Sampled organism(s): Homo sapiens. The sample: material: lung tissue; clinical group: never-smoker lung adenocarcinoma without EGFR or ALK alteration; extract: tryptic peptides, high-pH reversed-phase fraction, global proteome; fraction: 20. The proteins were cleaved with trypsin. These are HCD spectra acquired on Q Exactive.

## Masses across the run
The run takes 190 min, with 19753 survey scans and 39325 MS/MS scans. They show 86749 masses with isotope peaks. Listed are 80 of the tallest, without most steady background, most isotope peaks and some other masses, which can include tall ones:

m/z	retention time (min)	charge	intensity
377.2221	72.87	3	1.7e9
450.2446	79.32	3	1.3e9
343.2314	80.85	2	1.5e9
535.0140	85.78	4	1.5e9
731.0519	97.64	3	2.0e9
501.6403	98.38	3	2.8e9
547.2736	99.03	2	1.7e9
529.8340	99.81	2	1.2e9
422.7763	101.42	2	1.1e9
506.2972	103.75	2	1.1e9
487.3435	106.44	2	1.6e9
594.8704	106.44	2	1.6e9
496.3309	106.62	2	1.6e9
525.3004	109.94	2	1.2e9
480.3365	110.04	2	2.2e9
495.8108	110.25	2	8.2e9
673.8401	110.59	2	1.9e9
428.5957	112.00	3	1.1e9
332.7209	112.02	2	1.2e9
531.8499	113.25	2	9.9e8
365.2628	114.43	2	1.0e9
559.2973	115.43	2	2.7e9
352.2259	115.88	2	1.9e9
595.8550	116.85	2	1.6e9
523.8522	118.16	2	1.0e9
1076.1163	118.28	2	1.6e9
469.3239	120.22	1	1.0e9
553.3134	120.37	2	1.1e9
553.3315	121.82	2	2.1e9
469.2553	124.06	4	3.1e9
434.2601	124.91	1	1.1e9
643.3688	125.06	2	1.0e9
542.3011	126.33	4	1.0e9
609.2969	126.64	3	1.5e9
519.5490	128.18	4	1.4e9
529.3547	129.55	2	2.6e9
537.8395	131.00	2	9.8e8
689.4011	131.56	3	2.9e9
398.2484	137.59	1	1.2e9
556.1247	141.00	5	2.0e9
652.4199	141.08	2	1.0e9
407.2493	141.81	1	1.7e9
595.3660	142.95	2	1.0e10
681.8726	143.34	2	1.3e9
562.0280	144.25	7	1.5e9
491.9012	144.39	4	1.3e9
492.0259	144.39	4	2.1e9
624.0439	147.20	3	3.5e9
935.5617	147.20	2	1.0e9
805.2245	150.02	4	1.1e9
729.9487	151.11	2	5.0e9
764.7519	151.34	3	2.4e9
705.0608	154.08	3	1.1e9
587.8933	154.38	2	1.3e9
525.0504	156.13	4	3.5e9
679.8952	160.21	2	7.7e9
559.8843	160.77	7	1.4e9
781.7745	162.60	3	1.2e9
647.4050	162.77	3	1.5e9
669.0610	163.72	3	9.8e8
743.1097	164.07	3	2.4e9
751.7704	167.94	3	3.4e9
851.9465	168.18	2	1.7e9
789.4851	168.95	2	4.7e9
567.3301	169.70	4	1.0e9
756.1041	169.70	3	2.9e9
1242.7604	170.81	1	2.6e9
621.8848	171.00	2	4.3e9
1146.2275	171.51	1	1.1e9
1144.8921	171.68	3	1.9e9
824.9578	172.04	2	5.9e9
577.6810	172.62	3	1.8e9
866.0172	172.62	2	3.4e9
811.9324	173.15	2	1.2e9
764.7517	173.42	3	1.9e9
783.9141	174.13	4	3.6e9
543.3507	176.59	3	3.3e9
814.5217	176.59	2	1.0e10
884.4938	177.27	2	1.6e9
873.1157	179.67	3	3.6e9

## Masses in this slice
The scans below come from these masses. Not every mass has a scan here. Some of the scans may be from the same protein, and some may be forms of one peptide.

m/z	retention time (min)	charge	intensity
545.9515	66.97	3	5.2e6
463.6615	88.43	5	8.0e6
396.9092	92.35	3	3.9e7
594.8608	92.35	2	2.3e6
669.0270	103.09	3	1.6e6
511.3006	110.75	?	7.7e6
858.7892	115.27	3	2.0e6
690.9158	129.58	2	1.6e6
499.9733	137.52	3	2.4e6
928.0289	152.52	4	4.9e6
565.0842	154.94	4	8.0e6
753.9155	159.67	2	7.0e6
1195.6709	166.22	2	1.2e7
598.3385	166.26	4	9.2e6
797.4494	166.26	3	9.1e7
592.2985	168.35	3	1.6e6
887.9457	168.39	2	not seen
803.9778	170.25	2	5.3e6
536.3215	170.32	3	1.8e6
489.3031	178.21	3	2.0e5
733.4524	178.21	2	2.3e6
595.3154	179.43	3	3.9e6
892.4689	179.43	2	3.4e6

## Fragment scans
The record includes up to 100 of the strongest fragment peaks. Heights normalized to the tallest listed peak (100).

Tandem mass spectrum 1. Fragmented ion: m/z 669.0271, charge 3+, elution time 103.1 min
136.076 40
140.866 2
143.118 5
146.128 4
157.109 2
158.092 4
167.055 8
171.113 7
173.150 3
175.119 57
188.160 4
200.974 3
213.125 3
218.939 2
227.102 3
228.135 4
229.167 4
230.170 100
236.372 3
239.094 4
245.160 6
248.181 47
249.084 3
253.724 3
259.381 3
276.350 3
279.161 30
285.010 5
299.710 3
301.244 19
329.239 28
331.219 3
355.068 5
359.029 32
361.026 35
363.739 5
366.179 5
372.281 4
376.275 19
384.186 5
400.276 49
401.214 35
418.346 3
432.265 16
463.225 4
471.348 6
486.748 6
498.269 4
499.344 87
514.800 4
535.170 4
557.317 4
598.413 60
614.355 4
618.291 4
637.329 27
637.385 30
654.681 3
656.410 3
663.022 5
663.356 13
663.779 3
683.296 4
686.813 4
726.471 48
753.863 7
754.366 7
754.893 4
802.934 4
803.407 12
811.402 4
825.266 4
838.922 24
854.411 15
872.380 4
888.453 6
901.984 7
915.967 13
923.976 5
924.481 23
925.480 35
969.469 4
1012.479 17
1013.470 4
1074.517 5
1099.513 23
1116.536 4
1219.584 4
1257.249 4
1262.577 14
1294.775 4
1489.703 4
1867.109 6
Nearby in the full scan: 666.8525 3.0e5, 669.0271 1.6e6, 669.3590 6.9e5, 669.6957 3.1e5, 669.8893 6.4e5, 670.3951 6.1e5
Ions assigned:
175.12,y1 +R
401.21,y3 +PE
557.32,y4 +R
279.16,y4²⁺
486.75,y8²⁺
1116.54,y10 +SG
753.86,y13²⁺ +VQY
803.41,y14²⁺ +V
838.92,y15²⁺ +A
329.24,b1 +[TMT6plex]-V
400.28,b2 +A
499.34,b3 +V
598.41,b4 +V
726.47,b5 +Q
802.93,b13²⁺
157.11,y1-H2O
158.09,y1-NH3
384.19,y3-NH3
854.41,y7-NH3
1012.48,y9-NH3
1099.51,y10-NH3
1262.58,y11-NH3
1489.70,y13-NH3
301.24,a1
372.28,a2
471.35,a3
663.02,prec-H2O³⁺
663.36,prec-NH3³⁺
143.12,internal AV-CO
171.11,internal AV
227.10,internal PE
228.14,internal VQ
136.08,imm(Y)
230.17,whole tag
754.37,y13²⁺ M+1
Leading candidate: [TMT6plex]-VAVVQYSGTGQQ[Deamidated]RPER
Estimated probability: 0.65
Other candidates: [TMT6plex]-VAVVQYSGTGQ[Deamidated]QRPER (prob. 0.30)
Source protein: Collagen alpha-1(VI) chain (COL6A1, P12109)

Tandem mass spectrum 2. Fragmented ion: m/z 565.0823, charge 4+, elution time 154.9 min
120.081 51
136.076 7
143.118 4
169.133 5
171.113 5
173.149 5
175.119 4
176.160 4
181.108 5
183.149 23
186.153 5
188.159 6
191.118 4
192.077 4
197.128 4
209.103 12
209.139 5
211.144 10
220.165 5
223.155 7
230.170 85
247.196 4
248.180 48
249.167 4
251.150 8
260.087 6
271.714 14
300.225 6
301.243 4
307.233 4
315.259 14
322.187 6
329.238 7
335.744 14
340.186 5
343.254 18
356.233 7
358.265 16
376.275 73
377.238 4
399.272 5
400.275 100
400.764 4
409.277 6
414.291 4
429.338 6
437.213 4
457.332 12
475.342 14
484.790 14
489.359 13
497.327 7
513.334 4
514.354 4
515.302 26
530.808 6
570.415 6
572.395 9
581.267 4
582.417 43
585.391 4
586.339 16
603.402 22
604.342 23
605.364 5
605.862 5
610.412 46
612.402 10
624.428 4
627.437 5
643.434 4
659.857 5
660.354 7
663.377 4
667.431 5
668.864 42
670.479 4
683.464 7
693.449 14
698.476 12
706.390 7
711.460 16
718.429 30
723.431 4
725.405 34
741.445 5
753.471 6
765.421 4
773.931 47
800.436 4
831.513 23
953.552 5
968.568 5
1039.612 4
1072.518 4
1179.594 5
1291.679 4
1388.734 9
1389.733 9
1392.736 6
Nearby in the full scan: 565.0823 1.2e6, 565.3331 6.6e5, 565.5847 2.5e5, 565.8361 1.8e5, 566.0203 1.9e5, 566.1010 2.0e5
Ions assigned:
376.28,y1 +K[TMT6plex]
475.34,y2 +V
612.40,y3 +H
741.45,y4 +E
530.81,y6²⁺ +YR
604.34,y7²⁺ +F
668.86,y8²⁺ +E
725.41,y9²⁺ +L
773.93,y10²⁺ +P
343.25,b1 +[TMT6plex]-I
400.28,b2 +G
497.33,b3 +P
610.41,b4 +I
711.46,b5 +T
358.27,y1-H2O
457.33,y2-H2O
723.43,y4-H2O
659.86,y8-H2O²⁺
660.35,y8-NH3²⁺
765.42,y10-NH3²⁺
693.45,b5-H2O
315.26,a1
582.42,a4
683.46,a5
183.15,internal PI-CO
211.14,internal PI
340.19,internal PLE
120.08,imm(F)
136.08,imm(Y)
230.17,whole tag
Leading candidate: [TMT6plex]-IGPITPLEFYREHVK[TMT6plex]
Estimated probability: 0.99
Other candidates: none close
Source protein: Bleomycin hydrolase (BLMH, Q13867)

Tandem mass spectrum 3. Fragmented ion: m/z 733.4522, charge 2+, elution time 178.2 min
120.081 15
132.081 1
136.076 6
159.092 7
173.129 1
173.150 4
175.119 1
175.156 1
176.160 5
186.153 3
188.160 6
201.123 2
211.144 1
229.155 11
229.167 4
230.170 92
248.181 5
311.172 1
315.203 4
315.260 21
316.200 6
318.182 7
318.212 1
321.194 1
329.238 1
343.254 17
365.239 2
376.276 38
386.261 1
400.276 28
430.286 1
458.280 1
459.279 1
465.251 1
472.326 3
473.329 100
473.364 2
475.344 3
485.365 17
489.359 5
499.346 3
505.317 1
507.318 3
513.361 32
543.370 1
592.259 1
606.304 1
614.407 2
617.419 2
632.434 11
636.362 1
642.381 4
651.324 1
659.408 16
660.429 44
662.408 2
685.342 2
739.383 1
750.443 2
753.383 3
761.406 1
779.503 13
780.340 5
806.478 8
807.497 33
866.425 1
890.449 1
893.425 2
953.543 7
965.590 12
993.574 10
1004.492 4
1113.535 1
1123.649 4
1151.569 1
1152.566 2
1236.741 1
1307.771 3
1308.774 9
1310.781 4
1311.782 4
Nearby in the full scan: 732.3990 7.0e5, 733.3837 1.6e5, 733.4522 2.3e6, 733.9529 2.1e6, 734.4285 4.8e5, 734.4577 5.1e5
Ions assigned:
376.28,y1 +K[TMT6plex]
473.33,y2 +P
659.41,y3 +W
806.48,y4 +F
953.54,y5 +F
1123.65,y7 +GL
343.25,b1 +[TMT6plex]-I
400.28,b2 +G
513.36,b3 +L
660.43,b4 +F
807.50,b5 +F
993.57,b6 +W
642.38,y3-NH3
315.26,a1
485.37,a3
632.43,a4
779.50,a5
318.18,internal GLF
465.25,internal GLFF
120.08,imm(F)
159.09,imm(W)
230.17,whole tag
Leading candidate: [TMT6plex]-IGLFFWPK[TMT6plex]
Estimated probability: 0.99
Other candidates: none close
Source protein: Band 4.1-like protein 5 (EPB41L5, Q9HCM4) (or a close relative)

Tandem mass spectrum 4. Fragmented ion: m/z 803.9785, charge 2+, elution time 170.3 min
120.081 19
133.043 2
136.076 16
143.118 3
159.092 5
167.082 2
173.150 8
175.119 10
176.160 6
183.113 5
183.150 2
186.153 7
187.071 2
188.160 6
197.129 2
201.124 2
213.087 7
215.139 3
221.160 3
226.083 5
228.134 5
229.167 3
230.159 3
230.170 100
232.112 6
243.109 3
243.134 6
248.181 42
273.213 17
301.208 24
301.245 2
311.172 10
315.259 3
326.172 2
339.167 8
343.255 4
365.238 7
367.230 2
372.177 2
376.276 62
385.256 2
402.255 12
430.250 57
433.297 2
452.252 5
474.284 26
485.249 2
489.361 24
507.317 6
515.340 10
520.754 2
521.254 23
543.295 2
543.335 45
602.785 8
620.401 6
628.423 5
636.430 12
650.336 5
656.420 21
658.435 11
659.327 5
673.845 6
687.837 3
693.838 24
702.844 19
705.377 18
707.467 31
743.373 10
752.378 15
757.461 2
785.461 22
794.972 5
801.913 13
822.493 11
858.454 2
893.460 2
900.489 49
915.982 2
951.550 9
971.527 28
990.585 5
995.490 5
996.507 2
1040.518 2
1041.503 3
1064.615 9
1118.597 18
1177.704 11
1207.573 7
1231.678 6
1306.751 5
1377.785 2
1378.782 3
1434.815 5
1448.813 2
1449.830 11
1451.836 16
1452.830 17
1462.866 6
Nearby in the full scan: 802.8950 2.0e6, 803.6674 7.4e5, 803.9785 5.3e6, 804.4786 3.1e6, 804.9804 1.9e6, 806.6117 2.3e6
Ions assigned:
376.28,y1 +K[TMT6plex]
489.36,y2 +L
636.43,y3 +F
707.47,y4 +A
822.49,y5 +D
1064.62,y7 +LE
1177.70,y8 +L
1306.75,y9 +E
301.21,b1 +[TMT6plex]-A
430.25,b2 +E
543.34,b3 +L
656.42,b4 +L
785.46,b5 +E
900.49,b6 +D
971.53,b7 +A
1118.60,b8 +F
1231.68,b9 +L
273.21,a1
402.26,a2
515.34,a3
628.42,a4
794.97,prec-H2O²⁺
187.07,internal DA
215.14,internal EL-CO
243.13,internal EL
120.08,imm(F)
230.17,whole tag
Leading candidate: [TMT6plex]-AELLEDAFLK[TMT6plex]
Estimated probability: 0.99
Other candidates: none close
Source protein: Collagen alpha-1(VI) chain (COL6A1, P12109)

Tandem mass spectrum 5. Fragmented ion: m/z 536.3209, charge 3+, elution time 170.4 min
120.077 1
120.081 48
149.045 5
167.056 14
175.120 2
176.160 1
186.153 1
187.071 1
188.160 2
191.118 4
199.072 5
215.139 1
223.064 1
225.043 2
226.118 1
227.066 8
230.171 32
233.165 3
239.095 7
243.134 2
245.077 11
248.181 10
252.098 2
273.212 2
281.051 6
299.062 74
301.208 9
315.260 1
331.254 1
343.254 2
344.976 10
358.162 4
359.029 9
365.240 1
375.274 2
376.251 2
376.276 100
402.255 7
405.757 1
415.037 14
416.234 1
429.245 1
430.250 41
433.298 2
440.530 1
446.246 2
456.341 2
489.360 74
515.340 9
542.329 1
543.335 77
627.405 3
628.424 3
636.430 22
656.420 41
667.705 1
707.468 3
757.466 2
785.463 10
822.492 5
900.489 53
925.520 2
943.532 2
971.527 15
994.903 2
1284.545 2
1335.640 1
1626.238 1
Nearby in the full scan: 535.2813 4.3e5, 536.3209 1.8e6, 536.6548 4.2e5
The same neutral mass as scan 4, at another charge and at about the same time. The peaks in common include that scan's b5, b6, b7, y1, y2, y3, y4 and y5.
Ions assigned:
376.28,y1 +K[TMT6plex]
489.36,y2 +L
636.43,y3 +F
707.47,y4 +A
822.49,y5 +D
301.21,b1 +[TMT6plex]-A
430.25,b2 +E
543.34,b3 +L
656.42,b4 +L
785.46,b5 +E
900.49,b6 +D
971.53,b7 +A
273.21,a1
402.26,a2
515.34,a3
628.42,a4
757.47,a5
943.53,a7
187.07,internal DA
215.14,internal EL-CO
227.07,internal ED-H2O
243.13,internal EL
245.08,internal ED
358.16,internal LED
120.08,imm(F)
230.17,whole tag
Leading candidate: [TMT6plex]-AELLEDAFLK[TMT6plex]
Estimated probability: 0.99
Other candidates: none close
Source protein: Collagen alpha-1(VI) chain (COL6A1, P12109)

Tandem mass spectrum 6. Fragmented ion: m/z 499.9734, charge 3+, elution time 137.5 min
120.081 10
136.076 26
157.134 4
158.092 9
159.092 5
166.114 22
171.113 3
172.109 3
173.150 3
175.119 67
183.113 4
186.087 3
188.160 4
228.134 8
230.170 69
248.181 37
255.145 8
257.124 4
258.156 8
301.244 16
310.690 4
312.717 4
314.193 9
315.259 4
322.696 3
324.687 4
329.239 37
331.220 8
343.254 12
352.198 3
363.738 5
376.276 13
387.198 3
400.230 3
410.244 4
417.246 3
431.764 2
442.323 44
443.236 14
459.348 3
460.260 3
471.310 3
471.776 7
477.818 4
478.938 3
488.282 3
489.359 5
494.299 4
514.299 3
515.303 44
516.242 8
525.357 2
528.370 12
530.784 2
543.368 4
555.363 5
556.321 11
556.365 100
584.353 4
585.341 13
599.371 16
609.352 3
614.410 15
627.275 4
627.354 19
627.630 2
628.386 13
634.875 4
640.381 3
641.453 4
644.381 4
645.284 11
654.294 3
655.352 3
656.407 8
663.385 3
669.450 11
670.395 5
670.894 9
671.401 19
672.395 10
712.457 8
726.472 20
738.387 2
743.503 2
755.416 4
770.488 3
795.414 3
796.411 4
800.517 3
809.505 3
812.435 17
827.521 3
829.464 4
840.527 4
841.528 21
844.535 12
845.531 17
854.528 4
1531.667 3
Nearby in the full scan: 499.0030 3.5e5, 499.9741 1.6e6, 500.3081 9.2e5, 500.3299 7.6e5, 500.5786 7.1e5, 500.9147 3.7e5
Ions assigned:
175.12,y1 +R
331.22,y2 +R
166.11,y2²⁺
460.26,y3 +E
644.38,y5 +AL
322.70,y5²⁺
829.46,y7 +GQ
471.78,y8²⁺ +L
585.34,y10²⁺ +LN
329.24,b1 +[TMT6plex]-V
442.32,b2 +L
556.37,b3 +N
669.45,b4 +L
726.47,b5 +G
854.53,b6 +Q
158.09,y1-NH3
314.19,y2-NH3
443.24,y3-NH3
556.32,y4-NH3
627.35,y5-NH3
755.42,y6-NH3
812.44,y7-NH3
301.24,a1
528.37,a3
641.45,a4
494.30,prec-NH3³⁺
171.11,internal LG
186.09,internal GQ
228.13,internal LN
257.12,internal GQA
230.17,whole tag
Leading candidate: [TMT6plex]-VLNLGQALERR
Estimated probability: 0.99
Other candidates: none close
Source protein: THO complex subunit 2 (THOC2, Q8NI27)

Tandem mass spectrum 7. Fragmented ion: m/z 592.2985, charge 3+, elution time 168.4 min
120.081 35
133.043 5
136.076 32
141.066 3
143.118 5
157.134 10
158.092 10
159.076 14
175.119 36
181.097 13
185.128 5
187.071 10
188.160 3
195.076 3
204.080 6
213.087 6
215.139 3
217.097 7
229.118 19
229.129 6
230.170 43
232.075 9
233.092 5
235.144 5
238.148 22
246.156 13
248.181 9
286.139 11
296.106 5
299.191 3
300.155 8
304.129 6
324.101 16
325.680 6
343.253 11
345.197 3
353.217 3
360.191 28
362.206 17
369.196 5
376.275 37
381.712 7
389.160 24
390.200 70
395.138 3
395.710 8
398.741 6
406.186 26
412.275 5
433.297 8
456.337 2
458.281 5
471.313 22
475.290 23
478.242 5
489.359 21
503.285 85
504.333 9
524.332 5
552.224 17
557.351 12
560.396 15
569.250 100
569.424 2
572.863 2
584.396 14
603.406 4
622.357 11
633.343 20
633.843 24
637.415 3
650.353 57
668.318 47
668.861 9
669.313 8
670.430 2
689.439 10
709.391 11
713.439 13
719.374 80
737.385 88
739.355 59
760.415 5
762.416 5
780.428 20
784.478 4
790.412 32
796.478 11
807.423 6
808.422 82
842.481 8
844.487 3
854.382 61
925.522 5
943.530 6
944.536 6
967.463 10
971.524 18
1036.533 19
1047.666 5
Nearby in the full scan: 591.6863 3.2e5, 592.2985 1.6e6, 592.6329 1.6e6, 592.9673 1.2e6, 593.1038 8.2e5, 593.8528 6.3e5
Ions assigned:
175.12,y1 +R
246.16,y2 +A
406.19,y3 +C[Carbamidomethyl]
569.25,y4 +Y
668.32,y5 +V
739.36,y6 +A
854.38,y7 +D
967.46,y8 +I
390.20,b1 +[TMT6plex]-C[Carbamidomethyl]
503.29,b2 +I
650.35,b3 +F
737.39,b4 +S
808.42,b5 +A
1036.53,b7 +ID
158.09,y1-NH3
229.13,y2-NH3
389.16,y3-NH3
552.22,y4-NH3
719.37,b4-H2O
790.41,b5-H2O
362.21,a1
475.29,a2
622.36,a3
709.39,a4
780.43,a5
141.07,internal SA-H2O
157.13,internal AI-CO
159.08,internal SA
185.13,internal AI
187.07,internal DA
204.08,internal C[Carbamidomethyl]A-CO
229.12,internal ID
232.08,internal C[Carbamidomethyl]A
286.14,internal DAV
296.11,internal YC[Carbamidomethyl]-CO
300.16,internal AID
324.10,internal YC[Carbamidomethyl]
395.14,internal YC[Carbamidomethyl]A
120.08,imm(F)
133.04,imm(C(cam))
136.08,imm(Y)
230.17,whole tag
Leading candidate: [TMT6plex]-C[Carbamidomethyl]IFSAIDAVYC[Carbamidomethyl]AR
Estimated probability: 0.99
Other candidates: none close
Source protein: THO complex subunit 2 (THOC2, Q8NI27)

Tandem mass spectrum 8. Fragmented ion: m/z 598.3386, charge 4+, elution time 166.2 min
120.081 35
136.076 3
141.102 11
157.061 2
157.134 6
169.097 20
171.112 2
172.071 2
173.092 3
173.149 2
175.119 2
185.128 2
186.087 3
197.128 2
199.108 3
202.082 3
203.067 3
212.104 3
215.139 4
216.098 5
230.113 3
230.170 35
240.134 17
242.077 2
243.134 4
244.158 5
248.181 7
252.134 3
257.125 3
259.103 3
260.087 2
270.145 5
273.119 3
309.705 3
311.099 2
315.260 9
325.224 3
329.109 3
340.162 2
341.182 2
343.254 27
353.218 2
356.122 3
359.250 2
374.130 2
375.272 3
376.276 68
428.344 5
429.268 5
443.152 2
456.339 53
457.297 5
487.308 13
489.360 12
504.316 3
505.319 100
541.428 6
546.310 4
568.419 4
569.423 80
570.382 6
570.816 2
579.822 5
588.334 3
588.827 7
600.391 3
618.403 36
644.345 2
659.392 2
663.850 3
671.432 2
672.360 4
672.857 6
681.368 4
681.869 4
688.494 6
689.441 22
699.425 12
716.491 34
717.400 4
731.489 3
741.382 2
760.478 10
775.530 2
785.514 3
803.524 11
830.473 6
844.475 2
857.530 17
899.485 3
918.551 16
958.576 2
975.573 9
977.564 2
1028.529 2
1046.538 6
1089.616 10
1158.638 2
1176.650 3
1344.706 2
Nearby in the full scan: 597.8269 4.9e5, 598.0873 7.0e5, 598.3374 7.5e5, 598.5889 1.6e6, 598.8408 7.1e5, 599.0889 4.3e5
Ions assigned:
376.28,y1 +K[TMT6plex]
505.32,y2 +E
618.40,y3 +I
309.71,y3²⁺
689.44,y4 +A
760.48,y5 +A
857.53,y6 +P
429.27,y6²⁺
958.58,y7 +T
343.25,b1 +[TMT6plex]-L
456.34,b2 +L
569.42,b3 +L
716.49,b4 +F
803.52,b5 +S
918.55,b6 +D
975.57,b7 +G
1089.62,b8 +N
1176.65,b9 +S
359.25,y1-NH3
487.31,y2-H2O
244.16,y2-H2O²⁺
600.39,y3-H2O
671.43,y4-H2O
785.51,b5-H2O
1158.64,b9-H2O
1344.71,b11-NH3
315.26,a1
428.34,a2
541.43,a3
688.49,a4
775.53,a5
141.10,internal PA-CO
157.13,internal AI-CO
169.10,internal PA
171.11,internal TP-CO
172.07,internal GN
173.09,internal AT
185.13,internal AI
186.09,internal QG
199.11,internal TP
202.08,internal NS
203.07,internal SD
212.10,internal GAT-H2O
215.14,internal IE-CO
216.10,internal SQ
230.11,internal GAT
240.13,internal PAA
242.08,internal SDG-H2O
243.13,internal IE
252.13,internal ATP-H2O
257.13,internal QGA
259.10,internal GNS
260.09,internal SDG
270.15,internal ATP
273.12,internal SQG
341.18,internal ATPA
353.22,internal PAAI
374.13,internal SDGN
120.08,imm(F)
230.17,whole tag
Leading candidate: [TMT6plex]-LLLFSDGNSQGATPAAIEK[TMT6plex]
Estimated probability: 0.99
Other candidates: none close
Source protein: Collagen alpha-1(VI) chain (COL6A1, P12109)

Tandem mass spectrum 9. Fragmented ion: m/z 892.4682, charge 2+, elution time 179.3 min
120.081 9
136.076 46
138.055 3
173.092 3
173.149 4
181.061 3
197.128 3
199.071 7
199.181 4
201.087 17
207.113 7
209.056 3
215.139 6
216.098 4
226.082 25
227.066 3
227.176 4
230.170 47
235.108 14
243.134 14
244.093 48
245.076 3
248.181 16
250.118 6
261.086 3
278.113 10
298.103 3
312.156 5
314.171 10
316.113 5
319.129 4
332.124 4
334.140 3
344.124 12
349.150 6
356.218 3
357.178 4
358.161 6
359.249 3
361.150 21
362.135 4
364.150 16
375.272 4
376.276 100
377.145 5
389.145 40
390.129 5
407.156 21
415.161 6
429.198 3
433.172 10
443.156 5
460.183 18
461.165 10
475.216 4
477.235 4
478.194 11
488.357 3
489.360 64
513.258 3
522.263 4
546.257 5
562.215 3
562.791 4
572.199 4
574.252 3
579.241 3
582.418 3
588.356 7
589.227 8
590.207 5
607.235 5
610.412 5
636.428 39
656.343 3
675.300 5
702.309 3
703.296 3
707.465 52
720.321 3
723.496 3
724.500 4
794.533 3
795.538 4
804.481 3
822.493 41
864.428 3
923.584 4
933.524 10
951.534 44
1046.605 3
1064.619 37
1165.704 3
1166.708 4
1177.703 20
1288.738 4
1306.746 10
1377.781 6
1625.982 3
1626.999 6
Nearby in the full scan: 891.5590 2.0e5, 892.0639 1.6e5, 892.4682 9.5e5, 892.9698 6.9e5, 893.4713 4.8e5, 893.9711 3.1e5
Relative to scan 4, the neutral mass is about 176.98 Da heavier. Shared peaks include scan 4's y1, y2, y3, y4, y5, y7, y8 and y9. Shifted by that mass: scan 4's b1 to 478.19 (b4 here), b2 to 607.24 (b5 here), b3 to 720.32 (b6 here).
Ions assigned:
376.28,y1 +K[TMT6plex]
489.36,y2 +L
636.43,y3 +F
707.47,y4 +A
822.49,y5 +D
951.53,y6 +E
1064.62,y7 +L
1177.70,y8 +L
1306.75,y9 +E
1377.78,y10 +A
244.09,b2 +EN
407.16,b3 +Y
478.19,b4 +A
607.24,b5 +E
720.32,b6 +L
359.25,y1-NH3
804.48,y5-H2O
933.52,y6-H2O
1046.61,y7-H2O
1288.74,y9-H2O
226.08,b2-H2O
227.07,b2-NH3
389.15,b3-H2O
390.13,b3-NH3
460.18,b4-H2O
461.17,b4-NH3
589.23,b5-H2O
590.21,b5-NH3
702.31,b6-H2O
703.30,b6-NH3
216.10,a2
579.24,a5
173.09,internal AE-CO
199.18,internal LL-CO
201.09,internal AE
207.11,internal YA-CO
215.14,internal EL-CO
227.18,internal LL
235.11,internal YA
243.13,internal EL
245.08,internal ED
250.12,internal NY-CO
278.11,internal NY
298.10,internal EDA-H2O
314.17,internal AEL
316.11,internal EDA
334.14,internal DAF
349.15,internal NYA
356.22,internal ELL
358.16,internal LED
364.15,internal YAE
429.20,internal LEDA
477.24,internal YAEL
120.08,imm(F)
136.08,imm(Y)
230.17,whole tag
Leading candidate: ENYAELLEDAFLK[TMT6plex]
Estimated probability: 0.99
Other candidates: none close
Source protein: Collagen alpha-1(VI) chain (COL6A1, P12109)

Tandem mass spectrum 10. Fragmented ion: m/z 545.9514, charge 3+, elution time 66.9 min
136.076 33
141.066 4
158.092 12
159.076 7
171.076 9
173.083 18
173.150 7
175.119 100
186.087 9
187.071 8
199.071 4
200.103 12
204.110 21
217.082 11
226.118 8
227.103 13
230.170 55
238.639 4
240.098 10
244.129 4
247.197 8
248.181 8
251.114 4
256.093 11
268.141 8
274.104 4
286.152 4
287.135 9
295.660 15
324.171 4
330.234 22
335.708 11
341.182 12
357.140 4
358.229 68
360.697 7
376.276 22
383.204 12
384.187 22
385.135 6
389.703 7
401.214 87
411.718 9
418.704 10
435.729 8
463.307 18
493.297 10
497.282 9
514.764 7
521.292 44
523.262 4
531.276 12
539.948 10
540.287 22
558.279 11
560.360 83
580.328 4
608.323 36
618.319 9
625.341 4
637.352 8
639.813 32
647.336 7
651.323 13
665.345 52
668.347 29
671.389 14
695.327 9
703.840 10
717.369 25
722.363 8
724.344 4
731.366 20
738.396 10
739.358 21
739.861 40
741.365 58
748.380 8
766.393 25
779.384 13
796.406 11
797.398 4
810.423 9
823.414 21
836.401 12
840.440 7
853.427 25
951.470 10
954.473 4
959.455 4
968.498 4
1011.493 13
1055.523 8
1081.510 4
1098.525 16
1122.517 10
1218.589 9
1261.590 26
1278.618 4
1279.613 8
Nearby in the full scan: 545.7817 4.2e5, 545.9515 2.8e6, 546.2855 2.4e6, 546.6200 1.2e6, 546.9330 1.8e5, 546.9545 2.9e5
Ions assigned:
175.12,y1 +R
401.21,y3 +PE
435.73,y7²⁺
514.76,y9²⁺ +GT
558.28,y10²⁺ +S
1278.62,y11 +Y
639.81,y11²⁺
358.23,b1 +[TMT6plex]-Q
521.29,b2 +Y
608.32,b3 +S
665.35,b4 +G
766.39,b5 +T
823.41,b6 +G
951.47,b7 +Q
618.32,b9²⁺ +QR
731.37,b11²⁺ +PE
158.09,y1-NH3
286.15,y2-H2O
287.14,y2-NH3
383.20,y3-H2O
384.19,y3-NH3
668.35,y5-NH3
796.41,y6-NH3
853.43,y7-NH3
954.47,y8-NH3
1011.49,y9-NH3
1098.53,y10-NH3
1261.59,y11-NH3
647.34,b4-H2O
748.38,b5-H2O
722.36,b11-H2O²⁺
330.23,a1
493.30,a2
580.33,a3
637.35,a4
738.40,a5
539.95,prec-H2O³⁺
141.07,internal GT-H2O
159.08,internal GT
186.09,internal GQ
227.10,internal PE
136.08,imm(Y)
230.17,whole tag
Leading candidate: [TMT6plex]-QYSGTGQQRPER
Estimated probability: 0.99
Other candidates: none close
Source protein: Collagen alpha-1(VI) chain (COL6A1, P12109)

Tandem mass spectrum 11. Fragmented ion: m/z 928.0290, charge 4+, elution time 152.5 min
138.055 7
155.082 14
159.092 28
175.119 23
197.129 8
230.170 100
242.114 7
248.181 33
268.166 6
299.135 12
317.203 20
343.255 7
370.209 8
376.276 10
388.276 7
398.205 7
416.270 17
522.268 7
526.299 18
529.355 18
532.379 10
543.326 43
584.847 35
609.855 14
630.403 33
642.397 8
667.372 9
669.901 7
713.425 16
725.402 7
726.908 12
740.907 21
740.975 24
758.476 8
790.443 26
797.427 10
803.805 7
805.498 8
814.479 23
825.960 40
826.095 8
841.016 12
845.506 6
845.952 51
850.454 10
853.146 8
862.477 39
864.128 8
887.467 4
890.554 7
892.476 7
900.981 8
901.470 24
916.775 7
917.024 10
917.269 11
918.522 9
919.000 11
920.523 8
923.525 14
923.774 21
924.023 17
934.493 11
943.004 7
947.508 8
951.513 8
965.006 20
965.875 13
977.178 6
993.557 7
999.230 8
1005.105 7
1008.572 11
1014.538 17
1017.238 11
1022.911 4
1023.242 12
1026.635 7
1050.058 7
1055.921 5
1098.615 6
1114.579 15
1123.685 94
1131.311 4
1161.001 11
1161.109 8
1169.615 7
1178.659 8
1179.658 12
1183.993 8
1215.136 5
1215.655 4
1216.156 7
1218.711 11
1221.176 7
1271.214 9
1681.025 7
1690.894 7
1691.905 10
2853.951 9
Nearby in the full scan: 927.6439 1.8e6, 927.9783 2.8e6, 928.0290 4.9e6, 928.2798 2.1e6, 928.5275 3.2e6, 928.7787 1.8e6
Ions assigned:
175.12,y1 +R
543.33,y5
642.40,y6 +V
713.43,y7 +A
814.48,y8 +T
1026.64,y10 +VL
1123.69,y11 +P
740.98,y12²⁺ +K[TMT6plex]
805.50,y13²⁺ +E
1681.03,y14 +A
841.02,y14²⁺
890.55,y15²⁺ +V
1005.11,y17²⁺ +TQ
1221.18,y21²⁺
1131.31,y30³⁺
317.20,b1 +[TMT6plex]-S
416.27,b2 +V
529.36,b3 +L
630.40,b4 +T
584.85,b9²⁺
669.90,b11²⁺ +VA
850.45,b14²⁺ +SC[Carbamidomethyl]N
900.98,b15²⁺ +T
965.01,b16²⁺ +Q
1014.54,b17²⁺ +V
1050.06,b18²⁺ +A
1114.58,b19²⁺ +E
862.48,b20³⁺ +K[TMT6plex]
999.23,b24³⁺
1022.91,b25³⁺ +A
1055.92,b26³⁺ +V
1178.66,b30³⁺
526.30,y5-NH3
892.48,b15-NH3²⁺
388.28,a2
923.53,prec-NH3⁴⁺
155.08,internal PG
197.13,internal PV
268.17,internal AVP
230.17,whole tag
923.77,prec-NH3⁴⁺ M+1
924.02,prec-NH3⁴⁺ M+2
1023.24,b25³⁺ M+1
Leading candidate: [TMT6plex]-SVLTPLRGDVASC[Carbamidomethyl]NTQVAEK[TMT6plex]PVLTAVPGITR at M+1
Estimated probability: 0.99
Other candidates: none close
Source protein: Zinc finger CCCH domain-containing protein 11A (ZC3H11A, O75152)

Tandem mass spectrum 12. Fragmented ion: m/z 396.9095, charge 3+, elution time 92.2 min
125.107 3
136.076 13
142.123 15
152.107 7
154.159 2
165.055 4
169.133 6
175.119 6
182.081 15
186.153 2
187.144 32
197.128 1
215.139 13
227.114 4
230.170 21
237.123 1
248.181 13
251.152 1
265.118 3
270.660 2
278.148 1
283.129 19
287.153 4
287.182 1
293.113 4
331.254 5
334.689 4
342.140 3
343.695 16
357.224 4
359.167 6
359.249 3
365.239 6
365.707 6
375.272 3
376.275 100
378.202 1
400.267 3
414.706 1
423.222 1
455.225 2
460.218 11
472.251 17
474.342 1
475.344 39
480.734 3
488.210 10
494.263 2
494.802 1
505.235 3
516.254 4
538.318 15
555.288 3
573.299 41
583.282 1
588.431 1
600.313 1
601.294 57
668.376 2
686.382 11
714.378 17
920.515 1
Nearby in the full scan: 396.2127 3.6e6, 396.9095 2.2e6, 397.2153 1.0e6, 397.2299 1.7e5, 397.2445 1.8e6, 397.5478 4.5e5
Ions assigned:
376.28,y1 +K[TMT6plex]
475.34,y2 +V
588.43,y3 +L
494.80,y6²⁺ +RDE
538.32,y7²⁺ +S
357.22,b3 +LSR
472.25,b4 +D
601.29,b5 +E
714.38,b6 +L
359.25,y1-NH3
455.23,b4-NH3
583.28,b5-H2O
573.30,a5
686.38,a6
359.17,internal SRD
488.21,internal SRDE
230.17,whole tag
Leading candidate: LSRDELVK[TMT6plex]
Estimated probability: 0.99
Other candidates: none close
Source protein: Collagen alpha-1(VI) chain (COL6A1, P12109)

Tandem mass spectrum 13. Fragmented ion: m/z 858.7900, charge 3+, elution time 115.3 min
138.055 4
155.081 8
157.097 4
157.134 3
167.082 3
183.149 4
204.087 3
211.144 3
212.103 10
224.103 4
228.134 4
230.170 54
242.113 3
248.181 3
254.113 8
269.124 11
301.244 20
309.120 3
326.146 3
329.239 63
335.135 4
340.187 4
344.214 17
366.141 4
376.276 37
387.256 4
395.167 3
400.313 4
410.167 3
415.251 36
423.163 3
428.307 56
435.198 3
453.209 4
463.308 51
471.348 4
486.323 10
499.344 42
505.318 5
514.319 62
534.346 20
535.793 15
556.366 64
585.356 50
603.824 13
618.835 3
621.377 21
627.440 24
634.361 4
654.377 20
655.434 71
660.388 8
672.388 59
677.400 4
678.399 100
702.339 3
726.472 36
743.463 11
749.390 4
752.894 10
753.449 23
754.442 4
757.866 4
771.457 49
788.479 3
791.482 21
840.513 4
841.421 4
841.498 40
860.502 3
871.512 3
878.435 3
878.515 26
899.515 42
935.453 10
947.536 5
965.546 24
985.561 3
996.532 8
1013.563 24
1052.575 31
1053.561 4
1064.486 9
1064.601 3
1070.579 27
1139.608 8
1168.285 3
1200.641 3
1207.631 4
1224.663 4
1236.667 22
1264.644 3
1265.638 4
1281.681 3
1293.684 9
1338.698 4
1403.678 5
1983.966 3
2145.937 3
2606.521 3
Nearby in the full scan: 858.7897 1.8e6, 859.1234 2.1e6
Ions assigned:
376.28,y1 +K[TMT6plex]
463.31,y2 +S
534.35,y3 +A
621.38,y4 +S
678.40,y5 +G
791.48,y6 +I
878.52,y7 +S
965.55,y8 +S
1052.58,y9 +S
1139.61,y10 +S
1236.67,y11 +P
618.84,y11²⁺
1293.68,y12 +G
752.89,y15²⁺ +PGG
344.21,b1 +[TMT6plex]-N
415.25,b2 +A
514.32,b3 +V
585.36,b4 +A
672.39,b5 +S
771.46,b6 +V
899.52,b7 +Q
1013.56,b8 +N
1070.58,b9 +G
1224.66,b11 +PG
1281.68,b12 +G
1338.70,b13 +G
660.39,y5-H2O
860.50,y7-H2O
947.54,y8-H2O
654.38,b5-H2O
753.45,b6-H2O
996.53,b8-NH3
1053.56,b9-NH3
1207.63,b11-NH3
1264.64,b12-NH3
387.26,a2
486.32,a3
743.46,a6
985.56,a8
155.08,internal GP
212.10,internal GPG
224.10,internal GPS-H2O
228.13,internal VQ
242.11,internal GPS
269.12,internal NGP
326.15,internal NGPG
453.21,internal PGGGPS
230.17,whole tag
1265.64,b12-NH3 M+1
Leading candidate: [TMT6plex]-NAVASVQNGPGGGPSSSSIGSASK[TMT6plex]
Estimated probability: 0.99
Other candidates: none close
Source protein: THO complex subunit 2 (THOC2, Q8NI27)

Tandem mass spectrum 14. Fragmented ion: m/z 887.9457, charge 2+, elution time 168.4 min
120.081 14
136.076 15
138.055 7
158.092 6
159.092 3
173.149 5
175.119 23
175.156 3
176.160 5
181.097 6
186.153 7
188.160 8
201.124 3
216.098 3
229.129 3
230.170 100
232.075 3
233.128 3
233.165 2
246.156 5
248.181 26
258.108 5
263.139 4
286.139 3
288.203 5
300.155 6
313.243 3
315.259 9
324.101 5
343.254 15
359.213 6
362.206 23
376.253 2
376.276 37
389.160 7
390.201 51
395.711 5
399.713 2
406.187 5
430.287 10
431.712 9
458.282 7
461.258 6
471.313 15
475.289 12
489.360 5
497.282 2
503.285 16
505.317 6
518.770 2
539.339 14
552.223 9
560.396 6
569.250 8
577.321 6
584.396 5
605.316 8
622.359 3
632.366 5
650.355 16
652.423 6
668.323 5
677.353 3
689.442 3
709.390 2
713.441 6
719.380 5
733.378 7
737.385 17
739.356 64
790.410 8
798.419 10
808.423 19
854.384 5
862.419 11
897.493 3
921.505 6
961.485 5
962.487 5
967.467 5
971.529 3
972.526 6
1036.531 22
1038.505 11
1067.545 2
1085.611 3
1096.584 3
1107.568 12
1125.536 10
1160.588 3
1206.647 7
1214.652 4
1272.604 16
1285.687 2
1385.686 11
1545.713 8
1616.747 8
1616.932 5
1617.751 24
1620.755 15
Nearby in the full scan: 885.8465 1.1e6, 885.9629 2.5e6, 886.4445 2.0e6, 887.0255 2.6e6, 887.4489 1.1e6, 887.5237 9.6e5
The same neutral mass as scan 7, in a different charge state and at about the same time. Shared peaks include scan 7's y1, y2, y3, y4, y5, y6, y7 and y8.
Ions assigned:
175.12,y1 +R
246.16,y2 +A
406.19,y3 +C[Carbamidomethyl]
569.25,y4 +Y
668.32,y5 +V
739.36,y6 +A
854.38,y7 +D
967.47,y8 +I
1038.51,y9 +A
1125.54,y10 +S
1272.60,y11 +F
1385.69,y12 +I
390.20,b1 +[TMT6plex]-C[Carbamidomethyl]
503.29,b2 +I
650.36,b3 +F
737.39,b4 +S
808.42,b5 +A
921.51,b6 +I
1036.53,b7 +D
1107.57,b8 +A
1206.65,b9 +V
158.09,y1-NH3
229.13,y2-NH3
389.16,y3-NH3
552.22,y4-NH3
719.38,b4-H2O
790.41,b5-H2O
362.21,a1
475.29,a2
622.36,a3
709.39,a4
232.08,internal C[Carbamidomethyl]A
263.14,internal VY
286.14,internal DAV
300.16,internal AID
324.10,internal YC[Carbamidomethyl]
120.08,imm(F)
136.08,imm(Y)
230.17,whole tag
Leading candidate: [TMT6plex]-C[Carbamidomethyl]IFSAIDAVYC[Carbamidomethyl]AR
Estimated probability: 0.99
Other candidates: none close
Source protein: THO complex subunit 2 (THOC2, Q8NI27)

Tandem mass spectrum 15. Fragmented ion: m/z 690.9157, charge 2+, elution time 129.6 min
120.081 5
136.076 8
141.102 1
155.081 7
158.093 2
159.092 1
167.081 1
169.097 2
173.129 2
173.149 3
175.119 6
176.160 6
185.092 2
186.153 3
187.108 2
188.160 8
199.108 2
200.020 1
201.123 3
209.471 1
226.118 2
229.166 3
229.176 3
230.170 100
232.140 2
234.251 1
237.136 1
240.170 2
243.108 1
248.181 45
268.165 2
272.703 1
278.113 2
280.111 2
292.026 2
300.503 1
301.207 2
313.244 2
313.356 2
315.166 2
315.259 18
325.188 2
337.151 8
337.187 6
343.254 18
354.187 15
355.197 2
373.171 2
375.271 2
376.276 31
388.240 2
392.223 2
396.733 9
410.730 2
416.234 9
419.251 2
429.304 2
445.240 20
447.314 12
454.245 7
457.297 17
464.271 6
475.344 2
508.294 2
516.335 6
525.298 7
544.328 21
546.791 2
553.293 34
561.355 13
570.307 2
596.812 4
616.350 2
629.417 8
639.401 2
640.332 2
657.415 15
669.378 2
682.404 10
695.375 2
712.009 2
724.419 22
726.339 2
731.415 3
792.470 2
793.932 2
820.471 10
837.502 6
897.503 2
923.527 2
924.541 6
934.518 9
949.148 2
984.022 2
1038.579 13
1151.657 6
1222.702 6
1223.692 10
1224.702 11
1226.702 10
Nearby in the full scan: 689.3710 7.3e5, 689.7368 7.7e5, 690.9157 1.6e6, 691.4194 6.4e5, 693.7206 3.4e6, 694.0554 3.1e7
Ions assigned:
376.28,y1 +K[TMT6plex]
447.31,y2 +A
561.36,y3 +N
724.42,y4 +Y
837.50,y5 +I
419.25,y5²⁺
924.54,y6 +S
1038.58,y7 +N
343.25,b1 +[TMT6plex]-I
457.30,b2 +N
544.33,b3 +S
657.42,b4 +I
820.47,b5 +Y
934.52,b6 +N
639.40,b4-H2O
315.26,a1
429.30,a2
516.34,a3
629.42,a4
682.40,prec-NH3²⁺
315.17,internal NSI
136.08,imm(Y)
230.17,whole tag
Leading candidate: [TMT6plex]-INSIYNAK[TMT6plex]
Estimated probability: 0.99
Other candidates: none close
Source protein: DENN domain-containing protein 2B (DENND2B, P78524)

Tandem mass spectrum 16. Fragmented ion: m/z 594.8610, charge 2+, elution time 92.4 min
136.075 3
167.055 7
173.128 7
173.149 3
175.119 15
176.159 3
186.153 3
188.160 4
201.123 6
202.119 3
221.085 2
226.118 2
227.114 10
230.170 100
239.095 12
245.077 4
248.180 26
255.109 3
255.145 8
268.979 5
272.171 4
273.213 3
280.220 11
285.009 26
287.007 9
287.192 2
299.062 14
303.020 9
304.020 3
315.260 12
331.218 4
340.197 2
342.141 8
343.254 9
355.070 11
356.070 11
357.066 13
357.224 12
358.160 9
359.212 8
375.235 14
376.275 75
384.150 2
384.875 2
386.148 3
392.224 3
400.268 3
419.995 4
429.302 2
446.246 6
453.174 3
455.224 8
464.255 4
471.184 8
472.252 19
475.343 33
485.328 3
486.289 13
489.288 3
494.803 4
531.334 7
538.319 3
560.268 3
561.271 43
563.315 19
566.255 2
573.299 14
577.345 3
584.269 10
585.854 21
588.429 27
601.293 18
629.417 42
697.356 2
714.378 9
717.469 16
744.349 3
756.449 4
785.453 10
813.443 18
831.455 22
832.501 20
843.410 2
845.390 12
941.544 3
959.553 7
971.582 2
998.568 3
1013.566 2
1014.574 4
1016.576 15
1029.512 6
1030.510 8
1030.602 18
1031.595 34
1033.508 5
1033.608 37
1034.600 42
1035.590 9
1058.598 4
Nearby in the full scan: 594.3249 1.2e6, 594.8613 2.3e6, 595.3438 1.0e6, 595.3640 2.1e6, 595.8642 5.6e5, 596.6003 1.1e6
The same neutral mass as scan 12, in a different charge state and at about the same time. Recurring here: that scan's b4, b5, b6, y1, y2, y3, y6²⁺ and y7²⁺.
Ions assigned:
376.28,y1 +K[TMT6plex]
475.34,y2 +V
588.43,y3 +L
717.47,y4 +E
832.50,y5 +D
494.80,y6²⁺ +R
538.32,y7²⁺ +S
201.12,b2 +LS
357.22,b3 +R
472.25,b4 +D
601.29,b5 +E
714.38,b6 +L
813.44,b7 +V
486.29,y6-NH3²⁺
1058.60,y7-NH3
340.20,b3-NH3
455.22,b4-NH3
584.27,b5-NH3
697.36,b6-NH3
173.13,a2
573.30,a5
785.45,a7
585.85,prec-H2O²⁺
358.16,internal DEL
230.17,whole tag
Leading candidate: LSRDELVK[TMT6plex]
Estimated probability: 0.99
Other candidates: none close
Source protein: Collagen alpha-1(VI) chain (COL6A1, P12109)

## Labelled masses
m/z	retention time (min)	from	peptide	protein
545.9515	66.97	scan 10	[TMT6plex]-QYSGTGQQRPER	COL6A1
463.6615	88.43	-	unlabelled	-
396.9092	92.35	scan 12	LSRDELVK[TMT6plex]	COL6A1
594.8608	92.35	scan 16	LSRDELVK[TMT6plex]	COL6A1
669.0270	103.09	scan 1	[TMT6plex]-VAVVQYSGTGQQ[Deamidated]RPER (site uncertain)	COL6A1
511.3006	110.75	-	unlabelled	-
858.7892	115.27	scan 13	[TMT6plex]-NAVASVQNGPGGGPSSSSIGSASK[TMT6plex]	THOC2
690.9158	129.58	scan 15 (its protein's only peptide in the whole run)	[TMT6plex]-INSIYNAK[TMT6plex]	DENND2B (rests on one peptide)
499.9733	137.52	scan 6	[TMT6plex]-VLNLGQALERR	THOC2
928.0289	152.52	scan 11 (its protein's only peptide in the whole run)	[TMT6plex]-SVLTPLRGDVASC[Carbamidomethyl]NTQVAEK[TMT6plex]PVLTAVPGITR at M+1	ZC3H11A (rests on one peptide)
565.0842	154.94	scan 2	[TMT6plex]-IGPITPLEFYREHVK[TMT6plex]	BLMH
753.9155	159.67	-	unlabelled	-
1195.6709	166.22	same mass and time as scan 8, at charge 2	[TMT6plex]-LLLFSDGNSQGATPAAIEK[TMT6plex]	COL6A1
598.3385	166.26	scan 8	[TMT6plex]-LLLFSDGNSQGATPAAIEK[TMT6plex]	COL6A1
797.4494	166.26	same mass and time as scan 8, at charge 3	[TMT6plex]-LLLFSDGNSQGATPAAIEK[TMT6plex]	COL6A1
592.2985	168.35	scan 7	[TMT6plex]-C[Carbamidomethyl]IFSAIDAVYC[Carbamidomethyl]AR	THOC2
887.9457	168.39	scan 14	[TMT6plex]-C[Carbamidomethyl]IFSAIDAVYC[Carbamidomethyl]AR	THOC2
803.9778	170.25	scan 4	[TMT6plex]-AELLEDAFLK[TMT6plex]	COL6A1
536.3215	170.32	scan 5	[TMT6plex]-AELLEDAFLK[TMT6plex]	COL6A1
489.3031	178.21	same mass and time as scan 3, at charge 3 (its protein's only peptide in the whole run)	[TMT6plex]-IGLFFWPK[TMT6plex]	EPB41L5 (or a close relative) (rests on one peptide)
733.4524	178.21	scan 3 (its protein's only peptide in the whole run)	[TMT6plex]-IGLFFWPK[TMT6plex]	EPB41L5 (or a close relative) (rests on one peptide)
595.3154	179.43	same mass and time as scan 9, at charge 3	ENYAELLEDAFLK[TMT6plex]	COL6A1
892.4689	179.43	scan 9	ENYAELLEDAFLK[TMT6plex]	COL6A1

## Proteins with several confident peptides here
- Scans 1, 4, 5, 8, 9, 10, 12 and 16: 6 peptides of Collagen alpha-1(VI) chain (COL6A1, P12109). These scans cover residues 645-652, 791-803, 873-888 and 939-957 of its 1028 residues.
- Scans 6, 7, 13 and 14: 3 peptides of THO complex subunit 2 (THOC2, Q8NI27). These scans cover residues 986-998, 1137-1147 and 1195-1218 of its 1593 residues.